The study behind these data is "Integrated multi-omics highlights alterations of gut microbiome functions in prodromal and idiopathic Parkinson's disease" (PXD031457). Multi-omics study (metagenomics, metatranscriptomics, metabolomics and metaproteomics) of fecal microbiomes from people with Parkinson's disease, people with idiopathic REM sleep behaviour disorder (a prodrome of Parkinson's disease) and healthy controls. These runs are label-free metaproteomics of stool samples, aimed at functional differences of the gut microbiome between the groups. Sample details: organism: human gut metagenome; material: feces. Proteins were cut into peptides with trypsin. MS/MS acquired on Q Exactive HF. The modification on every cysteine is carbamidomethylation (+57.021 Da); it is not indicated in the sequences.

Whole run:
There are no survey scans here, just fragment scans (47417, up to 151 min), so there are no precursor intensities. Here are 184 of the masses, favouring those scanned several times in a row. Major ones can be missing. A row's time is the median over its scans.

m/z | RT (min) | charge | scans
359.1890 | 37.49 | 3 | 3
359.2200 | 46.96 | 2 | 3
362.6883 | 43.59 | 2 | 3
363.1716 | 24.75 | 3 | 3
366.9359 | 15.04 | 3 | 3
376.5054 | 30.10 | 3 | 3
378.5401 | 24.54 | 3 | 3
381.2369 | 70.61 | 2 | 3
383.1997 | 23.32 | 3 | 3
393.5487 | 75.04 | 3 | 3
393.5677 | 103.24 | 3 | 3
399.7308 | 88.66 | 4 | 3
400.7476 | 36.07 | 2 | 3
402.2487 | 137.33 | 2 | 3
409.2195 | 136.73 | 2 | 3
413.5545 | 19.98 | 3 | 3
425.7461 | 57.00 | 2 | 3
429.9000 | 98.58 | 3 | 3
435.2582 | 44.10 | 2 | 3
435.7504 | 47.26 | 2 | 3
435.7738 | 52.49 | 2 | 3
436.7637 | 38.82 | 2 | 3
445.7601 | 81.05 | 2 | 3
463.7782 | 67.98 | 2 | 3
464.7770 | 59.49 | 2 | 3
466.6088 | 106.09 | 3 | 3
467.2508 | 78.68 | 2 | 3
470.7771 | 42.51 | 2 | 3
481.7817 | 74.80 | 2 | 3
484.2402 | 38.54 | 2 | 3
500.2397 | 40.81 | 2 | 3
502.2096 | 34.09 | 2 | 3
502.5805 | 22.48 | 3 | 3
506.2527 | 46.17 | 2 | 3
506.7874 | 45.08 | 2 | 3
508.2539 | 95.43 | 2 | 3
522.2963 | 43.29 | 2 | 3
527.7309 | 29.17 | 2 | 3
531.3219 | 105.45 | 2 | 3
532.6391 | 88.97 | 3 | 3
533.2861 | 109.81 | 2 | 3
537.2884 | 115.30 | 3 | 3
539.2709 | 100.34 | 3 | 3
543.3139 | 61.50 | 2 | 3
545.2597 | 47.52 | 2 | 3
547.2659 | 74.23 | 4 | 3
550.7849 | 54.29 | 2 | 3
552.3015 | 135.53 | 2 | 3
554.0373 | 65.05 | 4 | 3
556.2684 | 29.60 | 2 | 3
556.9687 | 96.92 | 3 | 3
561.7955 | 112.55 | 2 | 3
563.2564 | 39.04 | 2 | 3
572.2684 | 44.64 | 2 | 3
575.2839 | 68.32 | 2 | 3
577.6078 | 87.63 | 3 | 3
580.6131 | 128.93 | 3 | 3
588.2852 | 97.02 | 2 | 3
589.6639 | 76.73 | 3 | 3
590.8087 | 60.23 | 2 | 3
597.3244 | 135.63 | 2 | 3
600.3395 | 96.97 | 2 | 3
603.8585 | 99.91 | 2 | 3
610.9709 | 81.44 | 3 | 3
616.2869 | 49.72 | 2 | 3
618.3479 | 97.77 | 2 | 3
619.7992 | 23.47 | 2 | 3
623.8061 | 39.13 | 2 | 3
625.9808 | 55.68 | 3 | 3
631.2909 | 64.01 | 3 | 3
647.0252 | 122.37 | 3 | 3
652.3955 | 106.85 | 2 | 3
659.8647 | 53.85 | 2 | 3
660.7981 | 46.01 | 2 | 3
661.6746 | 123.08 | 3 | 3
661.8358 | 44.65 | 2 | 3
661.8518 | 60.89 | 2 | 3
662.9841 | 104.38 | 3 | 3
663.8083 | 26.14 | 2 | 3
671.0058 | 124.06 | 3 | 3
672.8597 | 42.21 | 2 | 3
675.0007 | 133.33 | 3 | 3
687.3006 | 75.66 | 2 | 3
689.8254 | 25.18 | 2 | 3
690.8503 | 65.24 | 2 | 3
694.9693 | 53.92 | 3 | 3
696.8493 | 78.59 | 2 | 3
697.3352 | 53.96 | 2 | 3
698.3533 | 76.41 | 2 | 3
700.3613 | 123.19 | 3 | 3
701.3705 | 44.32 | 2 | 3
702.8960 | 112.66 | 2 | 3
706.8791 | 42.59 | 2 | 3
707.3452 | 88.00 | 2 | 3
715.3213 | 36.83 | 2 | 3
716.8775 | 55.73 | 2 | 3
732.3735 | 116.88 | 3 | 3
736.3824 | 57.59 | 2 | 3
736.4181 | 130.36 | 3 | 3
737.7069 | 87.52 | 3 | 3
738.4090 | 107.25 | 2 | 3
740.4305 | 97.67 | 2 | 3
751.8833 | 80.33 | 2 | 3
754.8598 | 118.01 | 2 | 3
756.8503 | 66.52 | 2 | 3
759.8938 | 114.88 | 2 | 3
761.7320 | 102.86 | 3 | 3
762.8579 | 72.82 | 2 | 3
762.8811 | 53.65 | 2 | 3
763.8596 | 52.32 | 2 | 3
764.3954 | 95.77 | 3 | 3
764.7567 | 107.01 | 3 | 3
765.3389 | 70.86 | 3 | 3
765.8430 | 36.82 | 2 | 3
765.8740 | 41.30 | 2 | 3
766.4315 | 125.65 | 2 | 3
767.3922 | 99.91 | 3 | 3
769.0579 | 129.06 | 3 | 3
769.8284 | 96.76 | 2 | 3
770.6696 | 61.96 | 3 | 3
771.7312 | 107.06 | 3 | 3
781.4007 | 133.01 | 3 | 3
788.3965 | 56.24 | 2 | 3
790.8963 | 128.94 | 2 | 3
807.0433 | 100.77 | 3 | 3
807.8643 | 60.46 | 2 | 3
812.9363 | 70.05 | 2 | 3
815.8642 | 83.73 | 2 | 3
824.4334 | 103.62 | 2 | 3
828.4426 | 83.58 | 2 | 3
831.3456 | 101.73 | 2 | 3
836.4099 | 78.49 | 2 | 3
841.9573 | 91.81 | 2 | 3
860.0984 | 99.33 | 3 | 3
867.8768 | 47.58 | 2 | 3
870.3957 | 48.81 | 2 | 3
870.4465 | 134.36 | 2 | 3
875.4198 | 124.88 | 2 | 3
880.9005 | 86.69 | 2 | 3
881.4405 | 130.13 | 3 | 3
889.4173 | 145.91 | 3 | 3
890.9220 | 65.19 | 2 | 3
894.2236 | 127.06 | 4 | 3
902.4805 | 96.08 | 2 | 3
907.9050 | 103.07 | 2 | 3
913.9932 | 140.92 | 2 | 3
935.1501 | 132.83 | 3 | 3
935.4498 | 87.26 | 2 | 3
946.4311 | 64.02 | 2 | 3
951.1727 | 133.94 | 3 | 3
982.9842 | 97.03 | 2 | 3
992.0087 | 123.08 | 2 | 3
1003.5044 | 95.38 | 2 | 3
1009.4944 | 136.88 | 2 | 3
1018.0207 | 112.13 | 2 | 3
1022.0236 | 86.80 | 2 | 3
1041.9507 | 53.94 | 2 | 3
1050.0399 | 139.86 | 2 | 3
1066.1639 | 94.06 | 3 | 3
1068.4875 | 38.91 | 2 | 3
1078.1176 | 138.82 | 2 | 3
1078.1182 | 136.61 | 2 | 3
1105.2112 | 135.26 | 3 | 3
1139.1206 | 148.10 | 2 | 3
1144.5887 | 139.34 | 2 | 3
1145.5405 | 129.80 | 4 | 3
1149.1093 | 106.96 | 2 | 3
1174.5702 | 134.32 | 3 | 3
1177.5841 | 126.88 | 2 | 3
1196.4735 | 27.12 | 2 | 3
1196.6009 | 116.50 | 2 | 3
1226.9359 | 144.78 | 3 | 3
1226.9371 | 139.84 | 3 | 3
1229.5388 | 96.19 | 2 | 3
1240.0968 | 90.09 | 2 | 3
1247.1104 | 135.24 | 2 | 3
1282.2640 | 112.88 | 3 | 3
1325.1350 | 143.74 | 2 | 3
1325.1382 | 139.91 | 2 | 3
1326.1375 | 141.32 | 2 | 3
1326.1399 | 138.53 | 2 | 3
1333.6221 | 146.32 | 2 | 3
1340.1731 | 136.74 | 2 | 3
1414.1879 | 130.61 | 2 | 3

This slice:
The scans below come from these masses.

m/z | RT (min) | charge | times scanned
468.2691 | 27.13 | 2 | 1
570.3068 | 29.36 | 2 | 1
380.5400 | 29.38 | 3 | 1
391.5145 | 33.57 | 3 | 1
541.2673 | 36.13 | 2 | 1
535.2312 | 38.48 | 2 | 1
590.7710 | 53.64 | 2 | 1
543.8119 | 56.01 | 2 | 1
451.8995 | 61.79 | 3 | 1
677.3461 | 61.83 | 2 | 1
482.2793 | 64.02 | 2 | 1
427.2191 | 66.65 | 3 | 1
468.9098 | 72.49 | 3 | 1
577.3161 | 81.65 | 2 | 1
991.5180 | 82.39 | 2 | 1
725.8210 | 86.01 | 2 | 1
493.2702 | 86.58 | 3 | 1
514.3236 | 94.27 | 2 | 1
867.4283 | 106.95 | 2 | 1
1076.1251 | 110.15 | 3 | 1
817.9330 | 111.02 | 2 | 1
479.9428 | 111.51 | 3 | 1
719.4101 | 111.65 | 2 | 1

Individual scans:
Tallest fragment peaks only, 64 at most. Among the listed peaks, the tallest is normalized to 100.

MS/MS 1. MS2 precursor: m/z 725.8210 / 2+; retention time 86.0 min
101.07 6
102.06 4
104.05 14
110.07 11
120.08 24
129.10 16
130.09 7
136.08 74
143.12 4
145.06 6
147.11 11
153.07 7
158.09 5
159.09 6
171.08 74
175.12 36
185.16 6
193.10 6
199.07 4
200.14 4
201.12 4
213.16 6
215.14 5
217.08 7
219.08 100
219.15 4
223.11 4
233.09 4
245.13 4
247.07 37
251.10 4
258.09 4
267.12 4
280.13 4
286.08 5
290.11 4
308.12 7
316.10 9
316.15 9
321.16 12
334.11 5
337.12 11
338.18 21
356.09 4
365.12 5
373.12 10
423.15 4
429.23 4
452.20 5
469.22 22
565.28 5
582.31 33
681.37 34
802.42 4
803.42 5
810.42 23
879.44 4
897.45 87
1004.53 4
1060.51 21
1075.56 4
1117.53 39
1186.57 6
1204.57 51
Proposed sequence: DMSGYSEVLMYR
Probability correct: 0.99
Peak assignments:
- 102.06: imm(E)
- 104.05: imm(M)
- 136.08: imm(Y)
- 145.06: int(SG)
- 158.09: y1-NH3
- 175.12: y1
- 185.16: int(VL-CO)
- 199.07: int(SE-H2O)
- 213.16: int(VL)
- 217.08: int(SE)
- 219.08: a2
- 223.11: int(YS-CO)
- 233.09: int(YS-H2O)
- 247.07: b2
- 251.10: int(YS)
- 290.11: int(SGY-H2O)
- 308.12: int(SGY)
- 316.10: b3-H2O
- 316.15: int(SEV)
- 321.16: y2-NH3
- 334.11: b3
- 338.18: y2
- 373.12: b4-H2O
- 429.23: int(SEVL)
- 452.20: y3-NH3
- 469.22: y3
- 565.28: y4-NH3
- 582.31: y4
- 681.37: y5
- 810.42: y6
- 879.44: y7-H2O
- 897.45: y7
- 1060.51: y8
- 1117.53: y9
- 1204.57: y10

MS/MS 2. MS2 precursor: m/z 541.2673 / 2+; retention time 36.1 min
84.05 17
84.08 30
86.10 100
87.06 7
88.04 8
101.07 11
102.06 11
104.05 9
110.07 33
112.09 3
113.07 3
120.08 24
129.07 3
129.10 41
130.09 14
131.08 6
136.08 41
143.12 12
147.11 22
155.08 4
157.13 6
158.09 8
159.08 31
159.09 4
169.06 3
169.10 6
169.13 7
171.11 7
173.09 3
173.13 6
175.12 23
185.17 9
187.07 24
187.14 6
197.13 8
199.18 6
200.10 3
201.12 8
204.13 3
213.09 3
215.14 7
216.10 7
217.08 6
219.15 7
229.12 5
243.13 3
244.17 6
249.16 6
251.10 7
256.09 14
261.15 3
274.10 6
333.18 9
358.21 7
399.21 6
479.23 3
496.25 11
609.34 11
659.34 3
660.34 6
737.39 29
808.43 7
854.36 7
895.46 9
Proposed sequence: DASAGAIYGTR
Probability correct: 0.45
Close rivals: DAASGAIYGTR, 0.25; anything else, 0.30
The order of two neighbouring residues is in doubt.
Peak assignments (best match):
- 86.10: imm(L/I)
- 88.04: a1
- 101.07: int(AG-CO)
- 112.09: imm(R-NH3)
- 129.07: int(AG)
- 136.08: imm(Y)
- 158.09: y1-NH3
- 159.08: a2
- 169.06: b2-H2O
- 175.12: y1
- 187.07: b2
- 200.10: int(AGA)
- 216.10: int(SAG)
- 256.09: b3-H2O
- 274.10: b3
- 333.18: y3
- 479.23: y4-NH3
- 496.25: y4
- 609.34: y5
- 737.39: y7
- 808.43: y8
- 895.46: y9

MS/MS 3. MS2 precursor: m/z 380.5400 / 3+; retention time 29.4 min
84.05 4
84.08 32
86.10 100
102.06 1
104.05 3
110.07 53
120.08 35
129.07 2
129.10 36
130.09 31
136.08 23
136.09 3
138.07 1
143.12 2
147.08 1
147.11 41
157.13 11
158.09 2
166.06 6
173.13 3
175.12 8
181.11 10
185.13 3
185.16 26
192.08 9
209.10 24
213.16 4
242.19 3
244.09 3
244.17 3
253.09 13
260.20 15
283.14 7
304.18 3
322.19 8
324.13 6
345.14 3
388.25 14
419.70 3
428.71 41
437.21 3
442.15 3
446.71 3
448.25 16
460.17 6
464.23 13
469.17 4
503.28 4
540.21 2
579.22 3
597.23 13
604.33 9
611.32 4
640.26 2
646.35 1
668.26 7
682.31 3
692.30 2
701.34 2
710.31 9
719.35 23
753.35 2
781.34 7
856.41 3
Proposed sequence: VLAHDTDGALK
Probability correct: 0.99
Peak assignments:
- 84.08: imm(K-NH3)
- 86.10: imm(L/I)
- 110.07: imm(H)
- 129.07: int(GA)
- 129.10: y1-H2O
- 130.09: y1-NH3
- 147.11: y1
- 157.13: int(LA-CO)
- 181.11: int(AH-CO)
- 185.13: int(LA)
- 185.16: a2
- 209.10: int(AH)
- 213.16: b2
- 242.19: y2-H2O
- 244.09: int(DGA)
- 253.09: int(HD)
- 260.20: y2
- 322.19: int(LAH)
- 324.13: int(AHD)
- 345.14: int(TDGA)
- 388.25: y4
- 419.70: y8-H2O²⁺
- 428.71: y8²⁺
- 437.21: int(LAHD)
- 464.23: y9²⁺
- 469.17: int(HDTD)
- 503.28: y5
- 604.33: y6
- 701.34: y7-H2O
- 719.35: y7
- 856.41: y8

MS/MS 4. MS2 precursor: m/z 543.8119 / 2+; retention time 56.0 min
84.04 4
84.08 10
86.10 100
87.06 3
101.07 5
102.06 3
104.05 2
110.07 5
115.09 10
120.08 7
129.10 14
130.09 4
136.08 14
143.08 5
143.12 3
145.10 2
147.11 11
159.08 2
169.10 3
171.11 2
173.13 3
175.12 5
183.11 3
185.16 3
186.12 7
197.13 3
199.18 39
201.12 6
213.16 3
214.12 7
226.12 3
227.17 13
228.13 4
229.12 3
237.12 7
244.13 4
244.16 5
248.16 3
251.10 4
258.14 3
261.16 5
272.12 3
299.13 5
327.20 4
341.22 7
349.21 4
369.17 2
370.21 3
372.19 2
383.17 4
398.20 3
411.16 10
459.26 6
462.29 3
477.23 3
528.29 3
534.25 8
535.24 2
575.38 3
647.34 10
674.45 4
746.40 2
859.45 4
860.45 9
Proposed sequence: unassigned

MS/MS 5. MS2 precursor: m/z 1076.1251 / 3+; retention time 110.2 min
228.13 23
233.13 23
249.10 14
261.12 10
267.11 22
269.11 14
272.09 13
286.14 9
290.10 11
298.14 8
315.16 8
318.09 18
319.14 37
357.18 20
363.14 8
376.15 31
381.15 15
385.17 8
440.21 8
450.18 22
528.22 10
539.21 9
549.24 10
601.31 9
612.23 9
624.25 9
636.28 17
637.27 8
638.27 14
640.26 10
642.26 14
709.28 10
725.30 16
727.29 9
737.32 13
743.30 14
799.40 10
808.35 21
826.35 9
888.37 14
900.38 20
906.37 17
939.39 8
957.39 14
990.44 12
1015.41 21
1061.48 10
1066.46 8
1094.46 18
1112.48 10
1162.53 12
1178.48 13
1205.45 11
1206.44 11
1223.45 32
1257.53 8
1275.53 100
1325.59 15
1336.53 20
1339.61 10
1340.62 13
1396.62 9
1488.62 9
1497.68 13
Proposed sequence: EHNFNTYSDDISDSLNVPYDYTSVMHY
Probability correct: 0.99
Peak assignments:
- 228.13: int(LN)
- 233.13: int(PY-CO)
- 249.10: b2-H2O
- 261.12: int(PY)
- 267.11: b2
- 269.11: int(MH)
- 272.09: int(SDS-H2O)
- 290.10: int(SDS)
- 315.16: int(SLN)
- 318.09: int(SDD)
- 319.14: y2
- 363.14: b3-H2O
- 376.15: int(PYD)
- 381.15: b3
- 450.18: y3
- 528.22: b4
- 539.21: int(PYDY)
- 549.24: y4
- 612.23: b10²⁺
- 624.25: b5-H2O
- 636.28: y5
- 638.27: y10²⁺
- 640.26: int(PYDYT)
- 642.26: b5
- 725.30: b6-H2O
- 727.29: int(PYDYTS)
- 737.32: y6
- 743.30: b6
- 888.37: b7-H2O
- 900.38: y7
- 906.37: b7
- 1015.41: y8
- 1178.48: y9
- 1205.45: b10-H2O
- 1206.44: b10-NH3
- 1223.45: b10
- 1257.53: y10-H2O
- 1275.53: y10
- 1336.53: b11
- 1488.62: y12

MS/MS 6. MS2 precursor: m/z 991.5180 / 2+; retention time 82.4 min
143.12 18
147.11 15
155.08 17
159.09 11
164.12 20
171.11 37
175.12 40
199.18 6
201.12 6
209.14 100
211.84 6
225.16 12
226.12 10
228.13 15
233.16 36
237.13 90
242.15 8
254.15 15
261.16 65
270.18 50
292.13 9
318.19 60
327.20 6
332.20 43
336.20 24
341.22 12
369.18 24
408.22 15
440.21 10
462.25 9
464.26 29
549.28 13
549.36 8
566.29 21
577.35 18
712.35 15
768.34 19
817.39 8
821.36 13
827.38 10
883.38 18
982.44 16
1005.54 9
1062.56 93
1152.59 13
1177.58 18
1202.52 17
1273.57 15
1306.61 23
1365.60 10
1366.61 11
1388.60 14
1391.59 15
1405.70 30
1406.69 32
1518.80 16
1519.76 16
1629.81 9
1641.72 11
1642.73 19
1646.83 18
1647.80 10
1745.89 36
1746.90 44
Proposed sequence: HVVQIVEDGPTQLYIDR
Probability correct: 0.99
Peak assignments:
- 155.08: int(GP)
- 175.12: y1
- 209.14: a2
- 228.13: int(VQ)
- 237.13: b2
- 242.15: int(QI)
- 318.19: b3-H2O
- 327.20: int(VVQ)
- 336.20: b3
- 341.22: int(VQI)
- 464.26: b4
- 566.29: y4
- 577.35: b5
- 1005.54: y8
- 1062.56: y9
- 1177.58: y10
- 1306.61: y11
- 1405.70: y12
- 1406.69: y12 iso1
- 1518.80: y13
- 1629.81: y14-NH3
- 1646.83: y14
- 1745.89: y15
- 1746.90: y15 iso1

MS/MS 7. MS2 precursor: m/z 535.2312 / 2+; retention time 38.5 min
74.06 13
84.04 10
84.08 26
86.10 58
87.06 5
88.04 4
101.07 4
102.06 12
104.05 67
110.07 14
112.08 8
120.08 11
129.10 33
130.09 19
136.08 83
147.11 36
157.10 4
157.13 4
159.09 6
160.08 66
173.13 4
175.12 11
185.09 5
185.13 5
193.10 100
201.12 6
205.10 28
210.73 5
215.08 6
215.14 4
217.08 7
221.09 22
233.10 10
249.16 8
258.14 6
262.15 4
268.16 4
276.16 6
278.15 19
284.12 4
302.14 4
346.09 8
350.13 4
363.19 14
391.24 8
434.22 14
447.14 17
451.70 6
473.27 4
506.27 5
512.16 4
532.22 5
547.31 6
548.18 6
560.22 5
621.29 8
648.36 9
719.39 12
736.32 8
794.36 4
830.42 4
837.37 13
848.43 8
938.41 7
Proposed sequence: MTTDDDIMK
Probability correct: 0.99
Peak assignments:
- 74.06: imm(T)
- 84.08: imm(K-NH3)
- 86.10: imm(L/I)
- 88.04: imm(D)
- 104.05: imm(M)
- 129.10: y1-H2O
- 130.09: y1-NH3
- 147.11: y1
- 205.10: a2
- 215.08: b2-H2O
- 233.10: b2
- 278.15: y2
- 346.09: int(DDD)
- 391.24: y3
- 447.14: int(TDDD)
- 506.27: y4
- 621.29: y5
- 736.32: y6
- 837.37: y7
- 938.41: y8

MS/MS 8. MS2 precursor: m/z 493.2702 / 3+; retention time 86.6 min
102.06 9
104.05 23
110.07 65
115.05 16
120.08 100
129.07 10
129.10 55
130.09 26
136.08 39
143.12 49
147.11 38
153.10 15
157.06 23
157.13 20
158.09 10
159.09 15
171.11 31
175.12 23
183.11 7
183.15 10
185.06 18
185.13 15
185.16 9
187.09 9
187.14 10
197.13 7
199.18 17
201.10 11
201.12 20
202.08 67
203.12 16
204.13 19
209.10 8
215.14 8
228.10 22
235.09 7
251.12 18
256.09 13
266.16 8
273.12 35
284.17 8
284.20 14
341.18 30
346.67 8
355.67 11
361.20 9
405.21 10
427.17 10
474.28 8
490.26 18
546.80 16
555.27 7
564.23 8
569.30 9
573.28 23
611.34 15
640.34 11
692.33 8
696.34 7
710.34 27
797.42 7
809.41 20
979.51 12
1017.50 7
Proposed sequence: SNALLGIVHSMAHK
Probability correct: 0.99
Peak assignments:
- 104.05: imm(M)
- 110.07: imm(H)
- 129.10: y1-H2O
- 130.09: y1-NH3
- 147.11: y1
- 185.06: b2-NH3
- 202.08: b2
- 256.09: b3-NH3
- 266.16: y2-H2O
- 273.12: b3
- 284.17: y2
- 346.67: y6-H2O²⁺
- 355.67: y6²⁺
- 405.21: y7²⁺
- 427.17: int(HSMA)
- 490.26: y9²⁺
- 546.80: y10²⁺
- 555.27: y5-H2O
- 573.28: y5
- 692.33: y6-H2O
- 710.34: y6
- 809.41: y7
- 979.51: y9

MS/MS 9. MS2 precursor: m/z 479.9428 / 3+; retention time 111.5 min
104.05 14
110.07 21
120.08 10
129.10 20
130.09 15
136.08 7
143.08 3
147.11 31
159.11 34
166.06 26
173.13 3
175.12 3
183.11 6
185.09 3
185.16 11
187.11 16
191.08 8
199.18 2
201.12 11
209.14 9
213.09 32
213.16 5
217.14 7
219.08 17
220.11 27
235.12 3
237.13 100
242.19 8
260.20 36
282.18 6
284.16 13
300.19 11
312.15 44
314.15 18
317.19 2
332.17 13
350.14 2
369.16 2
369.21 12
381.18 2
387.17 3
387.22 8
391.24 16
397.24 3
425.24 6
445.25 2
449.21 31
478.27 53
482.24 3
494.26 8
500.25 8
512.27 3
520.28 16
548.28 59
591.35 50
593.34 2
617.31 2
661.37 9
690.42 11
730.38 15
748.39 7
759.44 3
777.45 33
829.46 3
Proposed sequence: VHPDVISVISMLK
Probability correct: 0.99
Peak assignments:
- 104.05: imm(M)
- 110.07: imm(H)
- 129.10: y1-H2O
- 130.09: y1-NH3
- 147.11: y1
- 159.11: int(SV-CO)
- 173.13: int(IS-CO)
- 183.11: int(IS-H2O)
- 185.09: int(PD-CO)
- 185.16: int(VI-CO)
- 187.11: int(SV)
- 191.08: int(SM-CO)
- 201.12: int(IS)
- 209.14: a2
- 213.09: int(PD)
- 213.16: int(VI)
- 219.08: int(SM)
- 235.12: int(HP)
- 237.13: b2
- 242.19: y2-H2O
- 260.20: y2
- 282.18: int(VIS-H2O)
- 300.19: int(VIS)
- 312.15: int(PDV)
- 350.14: int(HPD)
- 387.22: int(SVIS)
- 391.24: y3
- 425.24: int(PDVI)
- 445.25: int(ISML)
- 449.21: b4
- 478.27: y4
- 512.27: int(PDVIS)
- 520.28: a5
- 548.28: b5
- 591.35: y5
- 661.37: b6
- 690.42: y6
- 730.38: b7-H2O
- 748.39: b7
- 759.44: y7-H2O
- 777.45: y7
- 829.46: b8-H2O

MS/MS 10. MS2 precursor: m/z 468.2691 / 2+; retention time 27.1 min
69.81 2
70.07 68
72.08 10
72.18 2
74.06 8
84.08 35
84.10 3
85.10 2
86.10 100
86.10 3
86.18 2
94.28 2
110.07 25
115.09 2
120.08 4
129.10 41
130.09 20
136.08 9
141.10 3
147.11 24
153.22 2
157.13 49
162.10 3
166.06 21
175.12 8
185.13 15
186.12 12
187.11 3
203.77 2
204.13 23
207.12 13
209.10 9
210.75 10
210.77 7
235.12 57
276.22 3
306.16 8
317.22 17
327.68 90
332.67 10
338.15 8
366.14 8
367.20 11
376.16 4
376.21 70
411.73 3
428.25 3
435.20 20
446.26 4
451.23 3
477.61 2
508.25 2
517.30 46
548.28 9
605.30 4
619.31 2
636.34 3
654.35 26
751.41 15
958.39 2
Proposed sequence: LAPHAEIGK
Probability correct: 0.99
Peak assignments:
- 70.07: imm(P)
- 84.08: imm(K-NH3)
- 86.10: imm(L/I)
- 110.07: imm(H)
- 129.10: y1-H2O
- 130.09: y1-NH3
- 147.11: y1
- 157.13: a2
- 185.13: b2
- 186.12: y2-H2O
- 187.11: y2-NH3
- 204.13: y2
- 207.12: int(PH-CO)
- 209.10: int(HA)
- 235.12: int(PH)
- 306.16: int(APH)
- 317.22: y3
- 327.68: y6²⁺
- 338.15: int(HAE)
- 367.20: y7-H2O²⁺
- 376.21: y7²⁺
- 411.73: y8²⁺
- 428.25: y4-H2O
- 435.20: int(PHAE)
- 446.26: y4
- 451.23: int(HAEI)
- 517.30: y5
- 548.28: int(PHAEI)
- 605.30: int(PHAEIG)
- 619.31: b6
- 636.34: y6-H2O
- 654.35: y6
- 751.41: y7

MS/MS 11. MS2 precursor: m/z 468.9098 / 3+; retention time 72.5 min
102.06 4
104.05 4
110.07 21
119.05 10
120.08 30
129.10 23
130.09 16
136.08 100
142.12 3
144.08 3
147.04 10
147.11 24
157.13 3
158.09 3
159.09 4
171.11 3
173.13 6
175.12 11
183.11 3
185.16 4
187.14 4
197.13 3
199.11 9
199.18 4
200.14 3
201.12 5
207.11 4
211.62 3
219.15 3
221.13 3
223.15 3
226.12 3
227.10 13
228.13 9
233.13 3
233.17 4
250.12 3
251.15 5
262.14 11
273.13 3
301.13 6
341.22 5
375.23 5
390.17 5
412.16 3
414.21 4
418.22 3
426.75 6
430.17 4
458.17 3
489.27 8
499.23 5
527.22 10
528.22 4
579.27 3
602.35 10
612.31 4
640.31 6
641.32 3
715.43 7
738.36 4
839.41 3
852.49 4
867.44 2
Proposed sequence: YPEYHIINLDK
Probability correct: 0.99
Peak assignments:
- 102.06: imm(E)
- 110.07: imm(H)
- 129.10: y1-H2O
- 130.09: y1-NH3
- 136.08: imm(Y)
- 147.11: y1
- 199.11: int(PE-CO)
- 200.14: int(IN-CO)
- 223.15: int(HI-CO)
- 227.10: int(PE)
- 228.13: int(IN)
- 233.13: a2
- 251.15: int(HI)
- 262.14: y2
- 273.13: int(YH-CO)
- 301.13: int(YH)
- 341.22: int(IIN)
- 375.23: y3
- 390.17: b3
- 412.16: int(EYH-H2O)
- 414.21: int(YHI)
- 426.75: y7²⁺
- 430.17: int(EYH)
- 489.27: y4
- 527.22: int(PEYH)
- 602.35: y5
- 640.31: int(PEYHI)
- 715.43: y6
- 852.49: y7

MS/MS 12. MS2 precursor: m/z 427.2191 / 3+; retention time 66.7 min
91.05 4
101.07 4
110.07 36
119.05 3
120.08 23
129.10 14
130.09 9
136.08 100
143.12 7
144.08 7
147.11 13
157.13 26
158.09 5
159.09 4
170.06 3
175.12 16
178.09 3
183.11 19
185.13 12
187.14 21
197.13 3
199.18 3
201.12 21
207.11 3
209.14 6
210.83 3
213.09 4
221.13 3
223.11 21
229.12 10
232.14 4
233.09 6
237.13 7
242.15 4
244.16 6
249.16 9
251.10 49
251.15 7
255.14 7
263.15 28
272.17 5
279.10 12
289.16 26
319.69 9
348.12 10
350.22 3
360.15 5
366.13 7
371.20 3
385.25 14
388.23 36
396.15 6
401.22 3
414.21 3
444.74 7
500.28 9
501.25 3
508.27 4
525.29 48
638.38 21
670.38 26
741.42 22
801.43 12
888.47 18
Proposed sequence: LDYSYLHVGGR
Probability correct: 0.99
Peak assignments:
- 110.07: imm(H)
- 136.08: imm(Y)
- 158.09: y1-NH3
- 175.12: y1
- 201.12: a2
- 209.14: int(HV-CO)
- 223.11: int(YS-CO)
- 229.12: b2
- 232.14: y2
- 233.09: int(YS-H2O)
- 237.13: int(HV)
- 251.10: int(YS)
- 263.15: y5²⁺
- 279.10: int(DY)
- 289.16: y3
- 319.69: y6²⁺
- 348.12: int(DYS-H2O)
- 350.22: int(LHV)
- 366.13: int(DYS)
- 371.20: y4-NH3
- 388.23: y4
- 401.22: y7²⁺
- 414.21: int(YLH)
- 444.74: y8²⁺
- 508.27: y5-NH3
- 525.29: y5
- 801.43: y7
- 888.47: y8

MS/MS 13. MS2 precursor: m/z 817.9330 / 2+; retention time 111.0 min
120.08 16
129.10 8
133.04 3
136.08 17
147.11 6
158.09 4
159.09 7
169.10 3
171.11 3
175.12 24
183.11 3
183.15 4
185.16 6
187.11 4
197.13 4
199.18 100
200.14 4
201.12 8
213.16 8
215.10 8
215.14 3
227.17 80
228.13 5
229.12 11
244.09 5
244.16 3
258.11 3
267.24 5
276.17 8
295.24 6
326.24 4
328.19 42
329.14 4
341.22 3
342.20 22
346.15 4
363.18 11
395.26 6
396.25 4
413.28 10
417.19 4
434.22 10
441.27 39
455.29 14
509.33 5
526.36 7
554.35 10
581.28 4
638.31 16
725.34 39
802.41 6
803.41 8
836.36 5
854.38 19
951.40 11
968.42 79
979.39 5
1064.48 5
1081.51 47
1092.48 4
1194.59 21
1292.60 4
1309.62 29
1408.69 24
Proposed sequence: LIVDLINESGFAGMR
Probability correct: 0.99
Peak assignments:
- 120.08: imm(F)
- 158.09: y1-NH3
- 175.12: y1
- 185.16: int(IV-CO)
- 187.11: int(VD-CO)
- 199.18: a2
- 200.14: int(IN-CO)
- 201.12: int(DL-CO)
- 213.16: int(IV)
- 215.10: int(VD)
- 227.17: b2
- 228.13: int(IN)
- 229.12: int(DL)
- 244.09: int(NE)
- 326.24: b3
- 328.19: int(IVD)
- 341.22: int(LIN)
- 342.20: int(DLI)
- 346.15: y3-NH3
- 363.18: y3
- 413.28: a4
- 417.19: y4-NH3
- 434.22: y4
- 441.27: b4
- 526.36: a5
- 554.35: b5
- 581.28: y5
- 638.31: y6
- 725.34: y7
- 836.36: y8-H2O
- 854.38: y8
- 951.40: y9-NH3
- 968.42: y9
- 1064.48: y10-NH3
- 1081.51: y10
- 1194.59: y11
- 1309.62: y12
- 1408.69: y13

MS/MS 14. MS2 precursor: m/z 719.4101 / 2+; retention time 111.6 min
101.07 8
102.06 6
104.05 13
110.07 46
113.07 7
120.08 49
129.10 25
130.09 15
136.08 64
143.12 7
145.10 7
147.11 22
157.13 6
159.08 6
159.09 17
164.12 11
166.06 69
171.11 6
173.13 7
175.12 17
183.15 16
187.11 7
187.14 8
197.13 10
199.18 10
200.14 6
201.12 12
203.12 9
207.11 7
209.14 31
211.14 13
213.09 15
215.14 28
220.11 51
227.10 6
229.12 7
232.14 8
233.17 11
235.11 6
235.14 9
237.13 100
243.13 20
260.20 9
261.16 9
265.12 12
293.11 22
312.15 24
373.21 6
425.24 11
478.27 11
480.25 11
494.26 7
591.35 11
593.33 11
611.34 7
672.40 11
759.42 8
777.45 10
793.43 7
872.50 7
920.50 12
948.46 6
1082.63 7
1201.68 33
Same neutral mass as scan 9, at another charge and at about the same time. Recurring here: that scan's b2, y1, y2, y4, y5 and y7.
Proposed sequence: VHPDVISVISMLK
Probability correct: 0.99
Peak assignments:
- 104.05: imm(M)
- 110.07: imm(H)
- 129.10: y1-H2O
- 130.09: y1-NH3
- 147.11: y1
- 209.14: a2
- 237.13: b2
- 260.20: y2
- 312.15: int(PDV)
- 425.24: int(PDVI)
- 478.27: y4
- 591.35: y5
- 611.34: int(PDVISV)
- 777.45: y7
- 1201.68: y11

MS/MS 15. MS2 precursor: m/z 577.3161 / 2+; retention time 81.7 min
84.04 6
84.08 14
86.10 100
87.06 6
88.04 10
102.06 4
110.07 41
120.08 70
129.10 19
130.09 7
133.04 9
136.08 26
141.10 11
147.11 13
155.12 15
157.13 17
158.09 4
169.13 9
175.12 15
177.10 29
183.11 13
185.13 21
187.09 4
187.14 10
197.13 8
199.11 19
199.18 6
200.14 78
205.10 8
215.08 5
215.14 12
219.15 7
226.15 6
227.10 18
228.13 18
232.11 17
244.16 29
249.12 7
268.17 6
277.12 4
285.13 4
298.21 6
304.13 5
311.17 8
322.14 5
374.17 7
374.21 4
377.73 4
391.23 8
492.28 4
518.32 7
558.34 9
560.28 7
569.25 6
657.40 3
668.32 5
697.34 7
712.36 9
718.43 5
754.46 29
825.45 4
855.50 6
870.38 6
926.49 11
Proposed sequence: NITLGYTFPK
Probability correct: 0.50
Close rivals: NLTLGYTFPK, 0.50
Leucine and isoleucine cannot be told apart here.
Peak assignments (best match):
- 84.08: imm(K-NH3)
- 86.10: imm(L/I)
- 87.06: a1
- 120.08: imm(F)
- 129.10: y1-H2O
- 130.09: y1-NH3
- 136.08: imm(Y)
- 147.11: y1
- 187.14: int(IT-CO)
- 197.13: int(IT-H2O)
- 200.14: a2
- 215.14: int(IT)
- 226.15: y2-H2O
- 228.13: b2
- 244.16: y2
- 249.12: int(TF)
- 304.13: int(GYT-H2O)
- 311.17: b3-H2O
- 322.14: int(GYT)
- 391.23: y3
- 492.28: y4
- 712.36: y6
- 825.45: y7
- 926.49: y8

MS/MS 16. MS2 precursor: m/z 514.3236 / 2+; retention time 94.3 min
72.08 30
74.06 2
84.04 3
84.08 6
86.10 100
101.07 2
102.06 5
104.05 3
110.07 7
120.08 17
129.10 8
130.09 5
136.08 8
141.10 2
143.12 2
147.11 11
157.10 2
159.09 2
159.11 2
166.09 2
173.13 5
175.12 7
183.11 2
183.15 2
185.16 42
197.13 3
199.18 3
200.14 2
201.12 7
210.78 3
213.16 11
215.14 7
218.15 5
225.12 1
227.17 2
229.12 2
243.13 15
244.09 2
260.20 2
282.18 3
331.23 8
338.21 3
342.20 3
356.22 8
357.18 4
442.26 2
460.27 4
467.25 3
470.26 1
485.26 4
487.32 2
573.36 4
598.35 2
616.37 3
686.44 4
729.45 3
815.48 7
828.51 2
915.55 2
Proposed sequence: LVELLELAK
Probability correct: 0.99
Peak assignments:
- 72.08: imm(V)
- 84.04: imm(E-H2O)
- 84.08: imm(K-NH3)
- 86.10: imm(L/I)
- 102.06: imm(E)
- 129.10: y1-H2O
- 130.09: y1-NH3
- 147.11: y1
- 185.16: a2
- 199.18: int(LL-CO)
- 200.14: y2-H2O
- 201.12: y2-NH3
- 213.16: b2
- 215.14: int(EL-CO)
- 218.15: y2
- 225.12: int(EL-H2O)
- 227.17: int(LL)
- 229.12: int(VE)
- 243.13: int(EL)
- 331.23: y3
- 338.21: int(ELL-H2O)
- 342.20: b3
- 356.22: int(ELL)
- 442.26: y4-H2O
- 460.27: y4
- 485.26: int(ELLE)
- 573.36: y5
- 686.44: y6
- 815.48: y7

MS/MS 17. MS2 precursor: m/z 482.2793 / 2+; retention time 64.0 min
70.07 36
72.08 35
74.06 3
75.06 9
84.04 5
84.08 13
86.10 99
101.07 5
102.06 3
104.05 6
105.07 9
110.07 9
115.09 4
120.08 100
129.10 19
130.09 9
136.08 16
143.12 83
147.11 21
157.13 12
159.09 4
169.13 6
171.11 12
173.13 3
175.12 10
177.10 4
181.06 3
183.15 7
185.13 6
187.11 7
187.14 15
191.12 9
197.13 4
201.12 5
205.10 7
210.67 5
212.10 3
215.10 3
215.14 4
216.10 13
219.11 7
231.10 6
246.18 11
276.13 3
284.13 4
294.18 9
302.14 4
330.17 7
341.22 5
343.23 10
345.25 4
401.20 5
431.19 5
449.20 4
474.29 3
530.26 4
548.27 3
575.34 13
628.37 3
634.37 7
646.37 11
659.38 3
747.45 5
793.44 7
Proposed sequence: GIFATEVVK
Probability correct: 0.99
Peak assignments:
- 72.08: imm(V)
- 74.06: imm(T)
- 84.04: imm(E-H2O)
- 84.08: imm(K-NH3)
- 86.10: imm(L/I)
- 102.06: imm(E)
- 120.08: imm(F)
- 129.10: y1-H2O
- 130.09: y1-NH3
- 143.12: a2
- 147.11: y1
- 171.11: b2
- 191.12: int(FA-CO)
- 219.11: int(FA)
- 231.10: int(TE)
- 246.18: y2
- 302.14: int(ATE)
- 330.17: int(TEV)
- 345.25: y3
- 401.20: int(ATEV)
- 449.20: int(FATE)
- 474.29: y4
- 575.34: y5
- 628.37: y6-H2O
- 646.37: y6
- 793.44: y7

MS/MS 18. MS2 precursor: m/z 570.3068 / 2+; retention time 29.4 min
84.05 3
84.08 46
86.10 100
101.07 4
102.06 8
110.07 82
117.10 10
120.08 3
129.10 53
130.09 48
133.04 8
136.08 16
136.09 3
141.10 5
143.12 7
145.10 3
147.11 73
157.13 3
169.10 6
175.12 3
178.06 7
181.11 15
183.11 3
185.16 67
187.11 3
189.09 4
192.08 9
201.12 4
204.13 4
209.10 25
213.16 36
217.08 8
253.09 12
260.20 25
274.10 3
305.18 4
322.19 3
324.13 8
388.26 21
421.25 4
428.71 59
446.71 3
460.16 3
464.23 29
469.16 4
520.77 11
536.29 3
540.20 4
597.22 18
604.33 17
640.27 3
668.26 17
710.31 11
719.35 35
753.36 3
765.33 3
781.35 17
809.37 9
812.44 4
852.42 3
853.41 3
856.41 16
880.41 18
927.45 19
The same neutral mass as scan 3, in a different charge state and at about the same time. The peaks in common include scan 3's y1, y2, y4, y6, y7, y8, y8²⁺ and y9²⁺.
Proposed sequence: VLAHDTDGALK
Probability correct: 0.99
Peak assignments:
- 84.08: imm(K-NH3)
- 86.10: imm(L/I)
- 110.07: imm(H)
- 129.10: y1-H2O
- 130.09: y1-NH3
- 147.11: y1
- 181.11: int(AH-CO)
- 185.16: a2
- 189.09: int(DT-CO)
- 209.10: int(AH)
- 213.16: b2
- 217.08: int(DT)
- 253.09: int(HD)
- 260.20: y2
- 274.10: int(TDG)
- 322.19: int(LAH)
- 324.13: int(AHD)
- 388.26: y4
- 421.25: b4
- 428.71: y8²⁺
- 464.23: y9²⁺
- 469.16: int(HDTD)
- 520.77: y10²⁺
- 536.29: b5
- 604.33: y6
- 719.35: y7
- 852.42: a9
- 856.41: y8
- 880.41: b9
- 927.45: y9

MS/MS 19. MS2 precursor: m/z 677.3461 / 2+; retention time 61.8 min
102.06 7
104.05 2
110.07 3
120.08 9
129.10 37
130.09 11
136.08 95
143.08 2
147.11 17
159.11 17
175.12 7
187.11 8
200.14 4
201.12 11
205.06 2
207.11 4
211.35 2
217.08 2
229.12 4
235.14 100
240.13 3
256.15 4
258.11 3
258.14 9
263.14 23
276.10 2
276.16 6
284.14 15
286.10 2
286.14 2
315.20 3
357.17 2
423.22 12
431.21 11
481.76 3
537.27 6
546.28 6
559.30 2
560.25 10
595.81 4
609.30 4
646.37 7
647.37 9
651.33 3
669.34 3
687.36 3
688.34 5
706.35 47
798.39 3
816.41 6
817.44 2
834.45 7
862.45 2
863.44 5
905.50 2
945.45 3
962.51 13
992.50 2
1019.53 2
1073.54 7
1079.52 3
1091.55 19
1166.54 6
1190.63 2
Proposed sequence: YVEGAKPWFEK
Probability correct: 0.99
Peak assignments:
- 102.06: imm(E)
- 120.08: imm(F)
- 129.10: y1-H2O
- 130.09: y1-NH3
- 136.08: imm(Y)
- 147.11: y1
- 200.14: int(AK)
- 201.12: int(VE-CO)
- 229.12: int(VE)
- 235.14: a2
- 256.15: int(PW-CO)
- 258.11: int(EGA)
- 258.14: y2-H2O
- 263.14: b2
- 276.16: y2
- 284.14: int(PW)
- 286.14: int(VEG)
- 357.17: int(VEGA)
- 423.22: y3
- 431.21: int(PWF)
- 481.76: y8²⁺
- 537.27: y9-H2O²⁺
- 546.28: y9²⁺
- 559.30: int(KPWF)
- 560.25: int(PWFE)
- 595.81: y10²⁺
- 609.30: y4
- 688.34: y5-H2O
- 706.35: y5
- 834.45: y6
- 905.50: y7
- 962.51: y8
- 1073.54: y9-H2O
- 1091.55: y9
- 1190.63: y10

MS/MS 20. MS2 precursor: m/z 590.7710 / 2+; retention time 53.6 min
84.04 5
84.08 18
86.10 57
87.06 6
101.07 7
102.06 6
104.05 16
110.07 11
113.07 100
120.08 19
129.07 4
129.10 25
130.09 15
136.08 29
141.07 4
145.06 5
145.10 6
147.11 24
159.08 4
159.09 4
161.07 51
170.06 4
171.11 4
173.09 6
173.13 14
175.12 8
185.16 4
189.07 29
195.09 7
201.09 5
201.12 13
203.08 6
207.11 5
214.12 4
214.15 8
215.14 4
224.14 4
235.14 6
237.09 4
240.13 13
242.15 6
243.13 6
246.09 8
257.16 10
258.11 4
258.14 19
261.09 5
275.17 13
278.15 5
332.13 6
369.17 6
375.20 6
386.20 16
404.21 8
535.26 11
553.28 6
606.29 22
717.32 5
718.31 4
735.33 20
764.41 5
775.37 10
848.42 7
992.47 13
Proposed sequence: GMGSLEAMEQK
Probability correct: 0.99
Peak assignments:
- 84.04: imm(E-H2O)
- 84.08: imm(K-NH3)
- 86.10: imm(L/I)
- 101.07: imm(Q)
- 102.06: imm(E)
- 104.05: imm(M)
- 129.10: y1-H2O
- 130.09: y1-NH3
- 145.06: int(GS)
- 147.11: y1
- 161.07: a2
- 173.09: int(EA-CO)
- 173.13: int(SL-CO)
- 189.07: b2
- 201.09: int(EA)
- 201.12: int(SL)
- 203.08: int(AM)
- 215.14: int(LE-CO)
- 243.13: int(LE)
- 246.09: b3
- 257.16: y2-H2O
- 258.11: int(EQ)
- 258.14: y2-NH3
- 261.09: int(ME)
- 275.17: y2
- 332.13: int(EAM)
- 386.20: y3-H2O
- 404.21: y3
- 535.26: y4
- 606.29: y5
- 717.32: y6-H2O
- 718.31: y6-NH3
- 735.33: y6
- 848.42: y7
- 992.47: y9

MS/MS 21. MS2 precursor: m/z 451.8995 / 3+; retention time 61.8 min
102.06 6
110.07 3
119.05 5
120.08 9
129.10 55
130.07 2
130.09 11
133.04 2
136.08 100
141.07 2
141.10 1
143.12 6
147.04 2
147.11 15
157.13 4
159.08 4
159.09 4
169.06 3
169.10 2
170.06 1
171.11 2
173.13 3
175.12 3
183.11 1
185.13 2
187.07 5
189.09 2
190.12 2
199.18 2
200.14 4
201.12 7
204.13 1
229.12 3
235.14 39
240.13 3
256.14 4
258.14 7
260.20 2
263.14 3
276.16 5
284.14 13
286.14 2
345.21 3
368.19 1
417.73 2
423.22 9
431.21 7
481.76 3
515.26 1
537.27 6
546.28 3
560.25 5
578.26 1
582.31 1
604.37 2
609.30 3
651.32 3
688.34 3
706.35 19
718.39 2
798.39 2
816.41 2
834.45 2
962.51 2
The same neutral mass as scan 19, in a different charge state and at about the same time. Recurring here: that scan's y2, y3, y4, y5, y6, y8, y8²⁺ and y9²⁺.
Proposed sequence: YVEGAKPWFEK
Probability correct: 0.99
Peak assignments:
- 102.06: imm(E)
- 120.08: imm(F)
- 129.10: y1-H2O
- 130.09: y1-NH3
- 136.08: imm(Y)
- 147.11: y1
- 159.08: int(EG-CO)
- 159.09: imm(W)
- 169.06: int(EG-H2O)
- 187.07: int(EG)
- 200.14: int(AK)
- 201.12: int(VE-CO)
- 229.12: int(VE)
- 235.14: a2
- 256.14: int(PW-CO)
- 258.14: y2-H2O
- 263.14: b2
- 276.16: y2
- 284.14: int(PW)
- 286.14: int(VEG)
- 417.73: y6²⁺
- 423.22: y3
- 431.21: int(PWF)
- 481.76: y8²⁺
- 537.27: y9-H2O²⁺
- 546.28: y9²⁺
- 560.25: int(PWFE)
- 609.30: y4
- 688.34: y5-H2O
- 706.35: y5
- 834.45: y6
- 962.51: y8

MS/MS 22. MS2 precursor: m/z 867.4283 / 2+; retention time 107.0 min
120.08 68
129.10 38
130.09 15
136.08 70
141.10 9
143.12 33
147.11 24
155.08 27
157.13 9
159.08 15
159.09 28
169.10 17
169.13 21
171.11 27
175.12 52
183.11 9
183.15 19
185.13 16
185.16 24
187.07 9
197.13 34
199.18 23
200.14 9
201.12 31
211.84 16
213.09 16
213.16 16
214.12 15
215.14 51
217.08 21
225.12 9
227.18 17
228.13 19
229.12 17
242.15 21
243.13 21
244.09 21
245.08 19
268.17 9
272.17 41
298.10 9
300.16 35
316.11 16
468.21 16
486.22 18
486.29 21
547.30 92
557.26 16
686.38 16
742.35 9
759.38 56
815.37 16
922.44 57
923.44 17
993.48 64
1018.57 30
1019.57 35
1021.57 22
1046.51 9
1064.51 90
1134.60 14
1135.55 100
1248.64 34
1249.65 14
Proposed sequence: GIEDALAAAYPDWSVR
Probability correct: 0.99
Peak assignments:
- 136.08: imm(Y)
- 143.12: a2
- 157.13: int(AL-CO)
- 159.08: int(DA-CO)
- 159.09: imm(W)
- 171.11: b2
- 175.12: y1
- 185.13: int(AL)
- 187.07: int(DA)
- 213.09: int(PD)
- 214.12: int(AAA)
- 215.14: int(IE-CO)
- 217.08: int(ED-CO)
- 225.12: int(IE-H2O)
- 243.13: int(IE)
- 245.08: int(ED)
- 298.10: int(EDA-H2O)
- 300.16: b3
- 316.11: int(EDA)
- 468.21: b5-H2O
- 486.22: b5
- 547.30: y4
- 742.35: y6-NH3
- 759.38: y6
- 922.44: y7
- 993.48: y8
- 1046.51: y9-H2O
- 1064.51: y9
- 1135.55: y10
- 1248.64: y11

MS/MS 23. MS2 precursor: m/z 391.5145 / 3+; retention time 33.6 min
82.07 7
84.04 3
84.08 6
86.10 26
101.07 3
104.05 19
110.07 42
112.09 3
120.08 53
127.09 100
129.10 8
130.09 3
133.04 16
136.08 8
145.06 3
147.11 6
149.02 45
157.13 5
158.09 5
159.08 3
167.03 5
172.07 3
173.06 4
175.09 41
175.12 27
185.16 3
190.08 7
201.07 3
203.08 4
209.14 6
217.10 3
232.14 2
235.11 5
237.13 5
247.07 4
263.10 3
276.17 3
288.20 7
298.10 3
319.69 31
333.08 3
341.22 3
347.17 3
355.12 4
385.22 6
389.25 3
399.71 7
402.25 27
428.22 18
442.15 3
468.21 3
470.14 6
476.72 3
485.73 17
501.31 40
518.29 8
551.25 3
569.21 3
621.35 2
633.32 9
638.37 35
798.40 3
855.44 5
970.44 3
Proposed sequence: AMDGCHVNIR
Probability correct: 0.99
Peak assignments:
- 86.10: imm(L/I)
- 104.05: imm(M)
- 110.07: imm(H)
- 112.09: imm(R-NH3)
- 133.04: imm(C(cam))
- 145.06: int(DG-CO)
- 158.09: y1-NH3
- 173.06: int(DG)
- 175.09: a2
- 175.12: y1
- 203.08: b2
- 209.14: int(HV-CO)
- 237.13: int(HV)
- 247.07: int(MD)
- 288.20: y2
- 298.10: int(CH)
- 319.69: y5²⁺
- 333.08: int(DGC)
- 355.12: int(GCH)
- 385.22: y3-NH3
- 399.71: y6²⁺
- 402.25: y3
- 428.22: y7²⁺
- 470.14: int(DGCH)
- 476.72: y8-H2O²⁺
- 485.73: y8²⁺
- 501.31: y4
- 551.25: y9²⁺
- 621.35: y5-NH3
- 638.37: y5
- 798.40: y6

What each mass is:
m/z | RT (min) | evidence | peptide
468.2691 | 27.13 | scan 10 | LAPHAEIGK
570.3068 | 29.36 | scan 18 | VLAHDTDGALK
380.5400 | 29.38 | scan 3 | VLAHDTDGALK
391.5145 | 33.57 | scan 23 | AMDGCHVNIR
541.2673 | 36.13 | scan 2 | DASAGAIYGTR (only a guess)
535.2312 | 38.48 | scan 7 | MTTDDDIMK
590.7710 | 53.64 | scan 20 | GMGSLEAMEQK
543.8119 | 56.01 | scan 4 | not assigned
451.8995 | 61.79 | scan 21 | YVEGAKPWFEK
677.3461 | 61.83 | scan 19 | YVEGAKPWFEK
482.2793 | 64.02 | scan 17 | GIFATEVVK
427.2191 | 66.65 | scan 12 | LDYSYLHVGGR
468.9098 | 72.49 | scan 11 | YPEYHIINLDK
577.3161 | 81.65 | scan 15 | NITLGYTFPK (I or L uncertain)
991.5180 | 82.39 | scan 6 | HVVQIVEDGPTQLYIDR
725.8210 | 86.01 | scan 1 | DMSGYSEVLMYR
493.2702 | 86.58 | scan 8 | SNALLGIVHSMAHK
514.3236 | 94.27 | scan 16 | LVELLELAK
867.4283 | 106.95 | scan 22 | GIEDALAAAYPDWSVR
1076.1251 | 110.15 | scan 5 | EHNFNTYSDDISDSLNVPYDYTSVMHY
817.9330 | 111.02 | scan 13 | LIVDLINESGFAGMR
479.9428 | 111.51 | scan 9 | VHPDVISVISMLK
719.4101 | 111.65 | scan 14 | VHPDVISVISMLK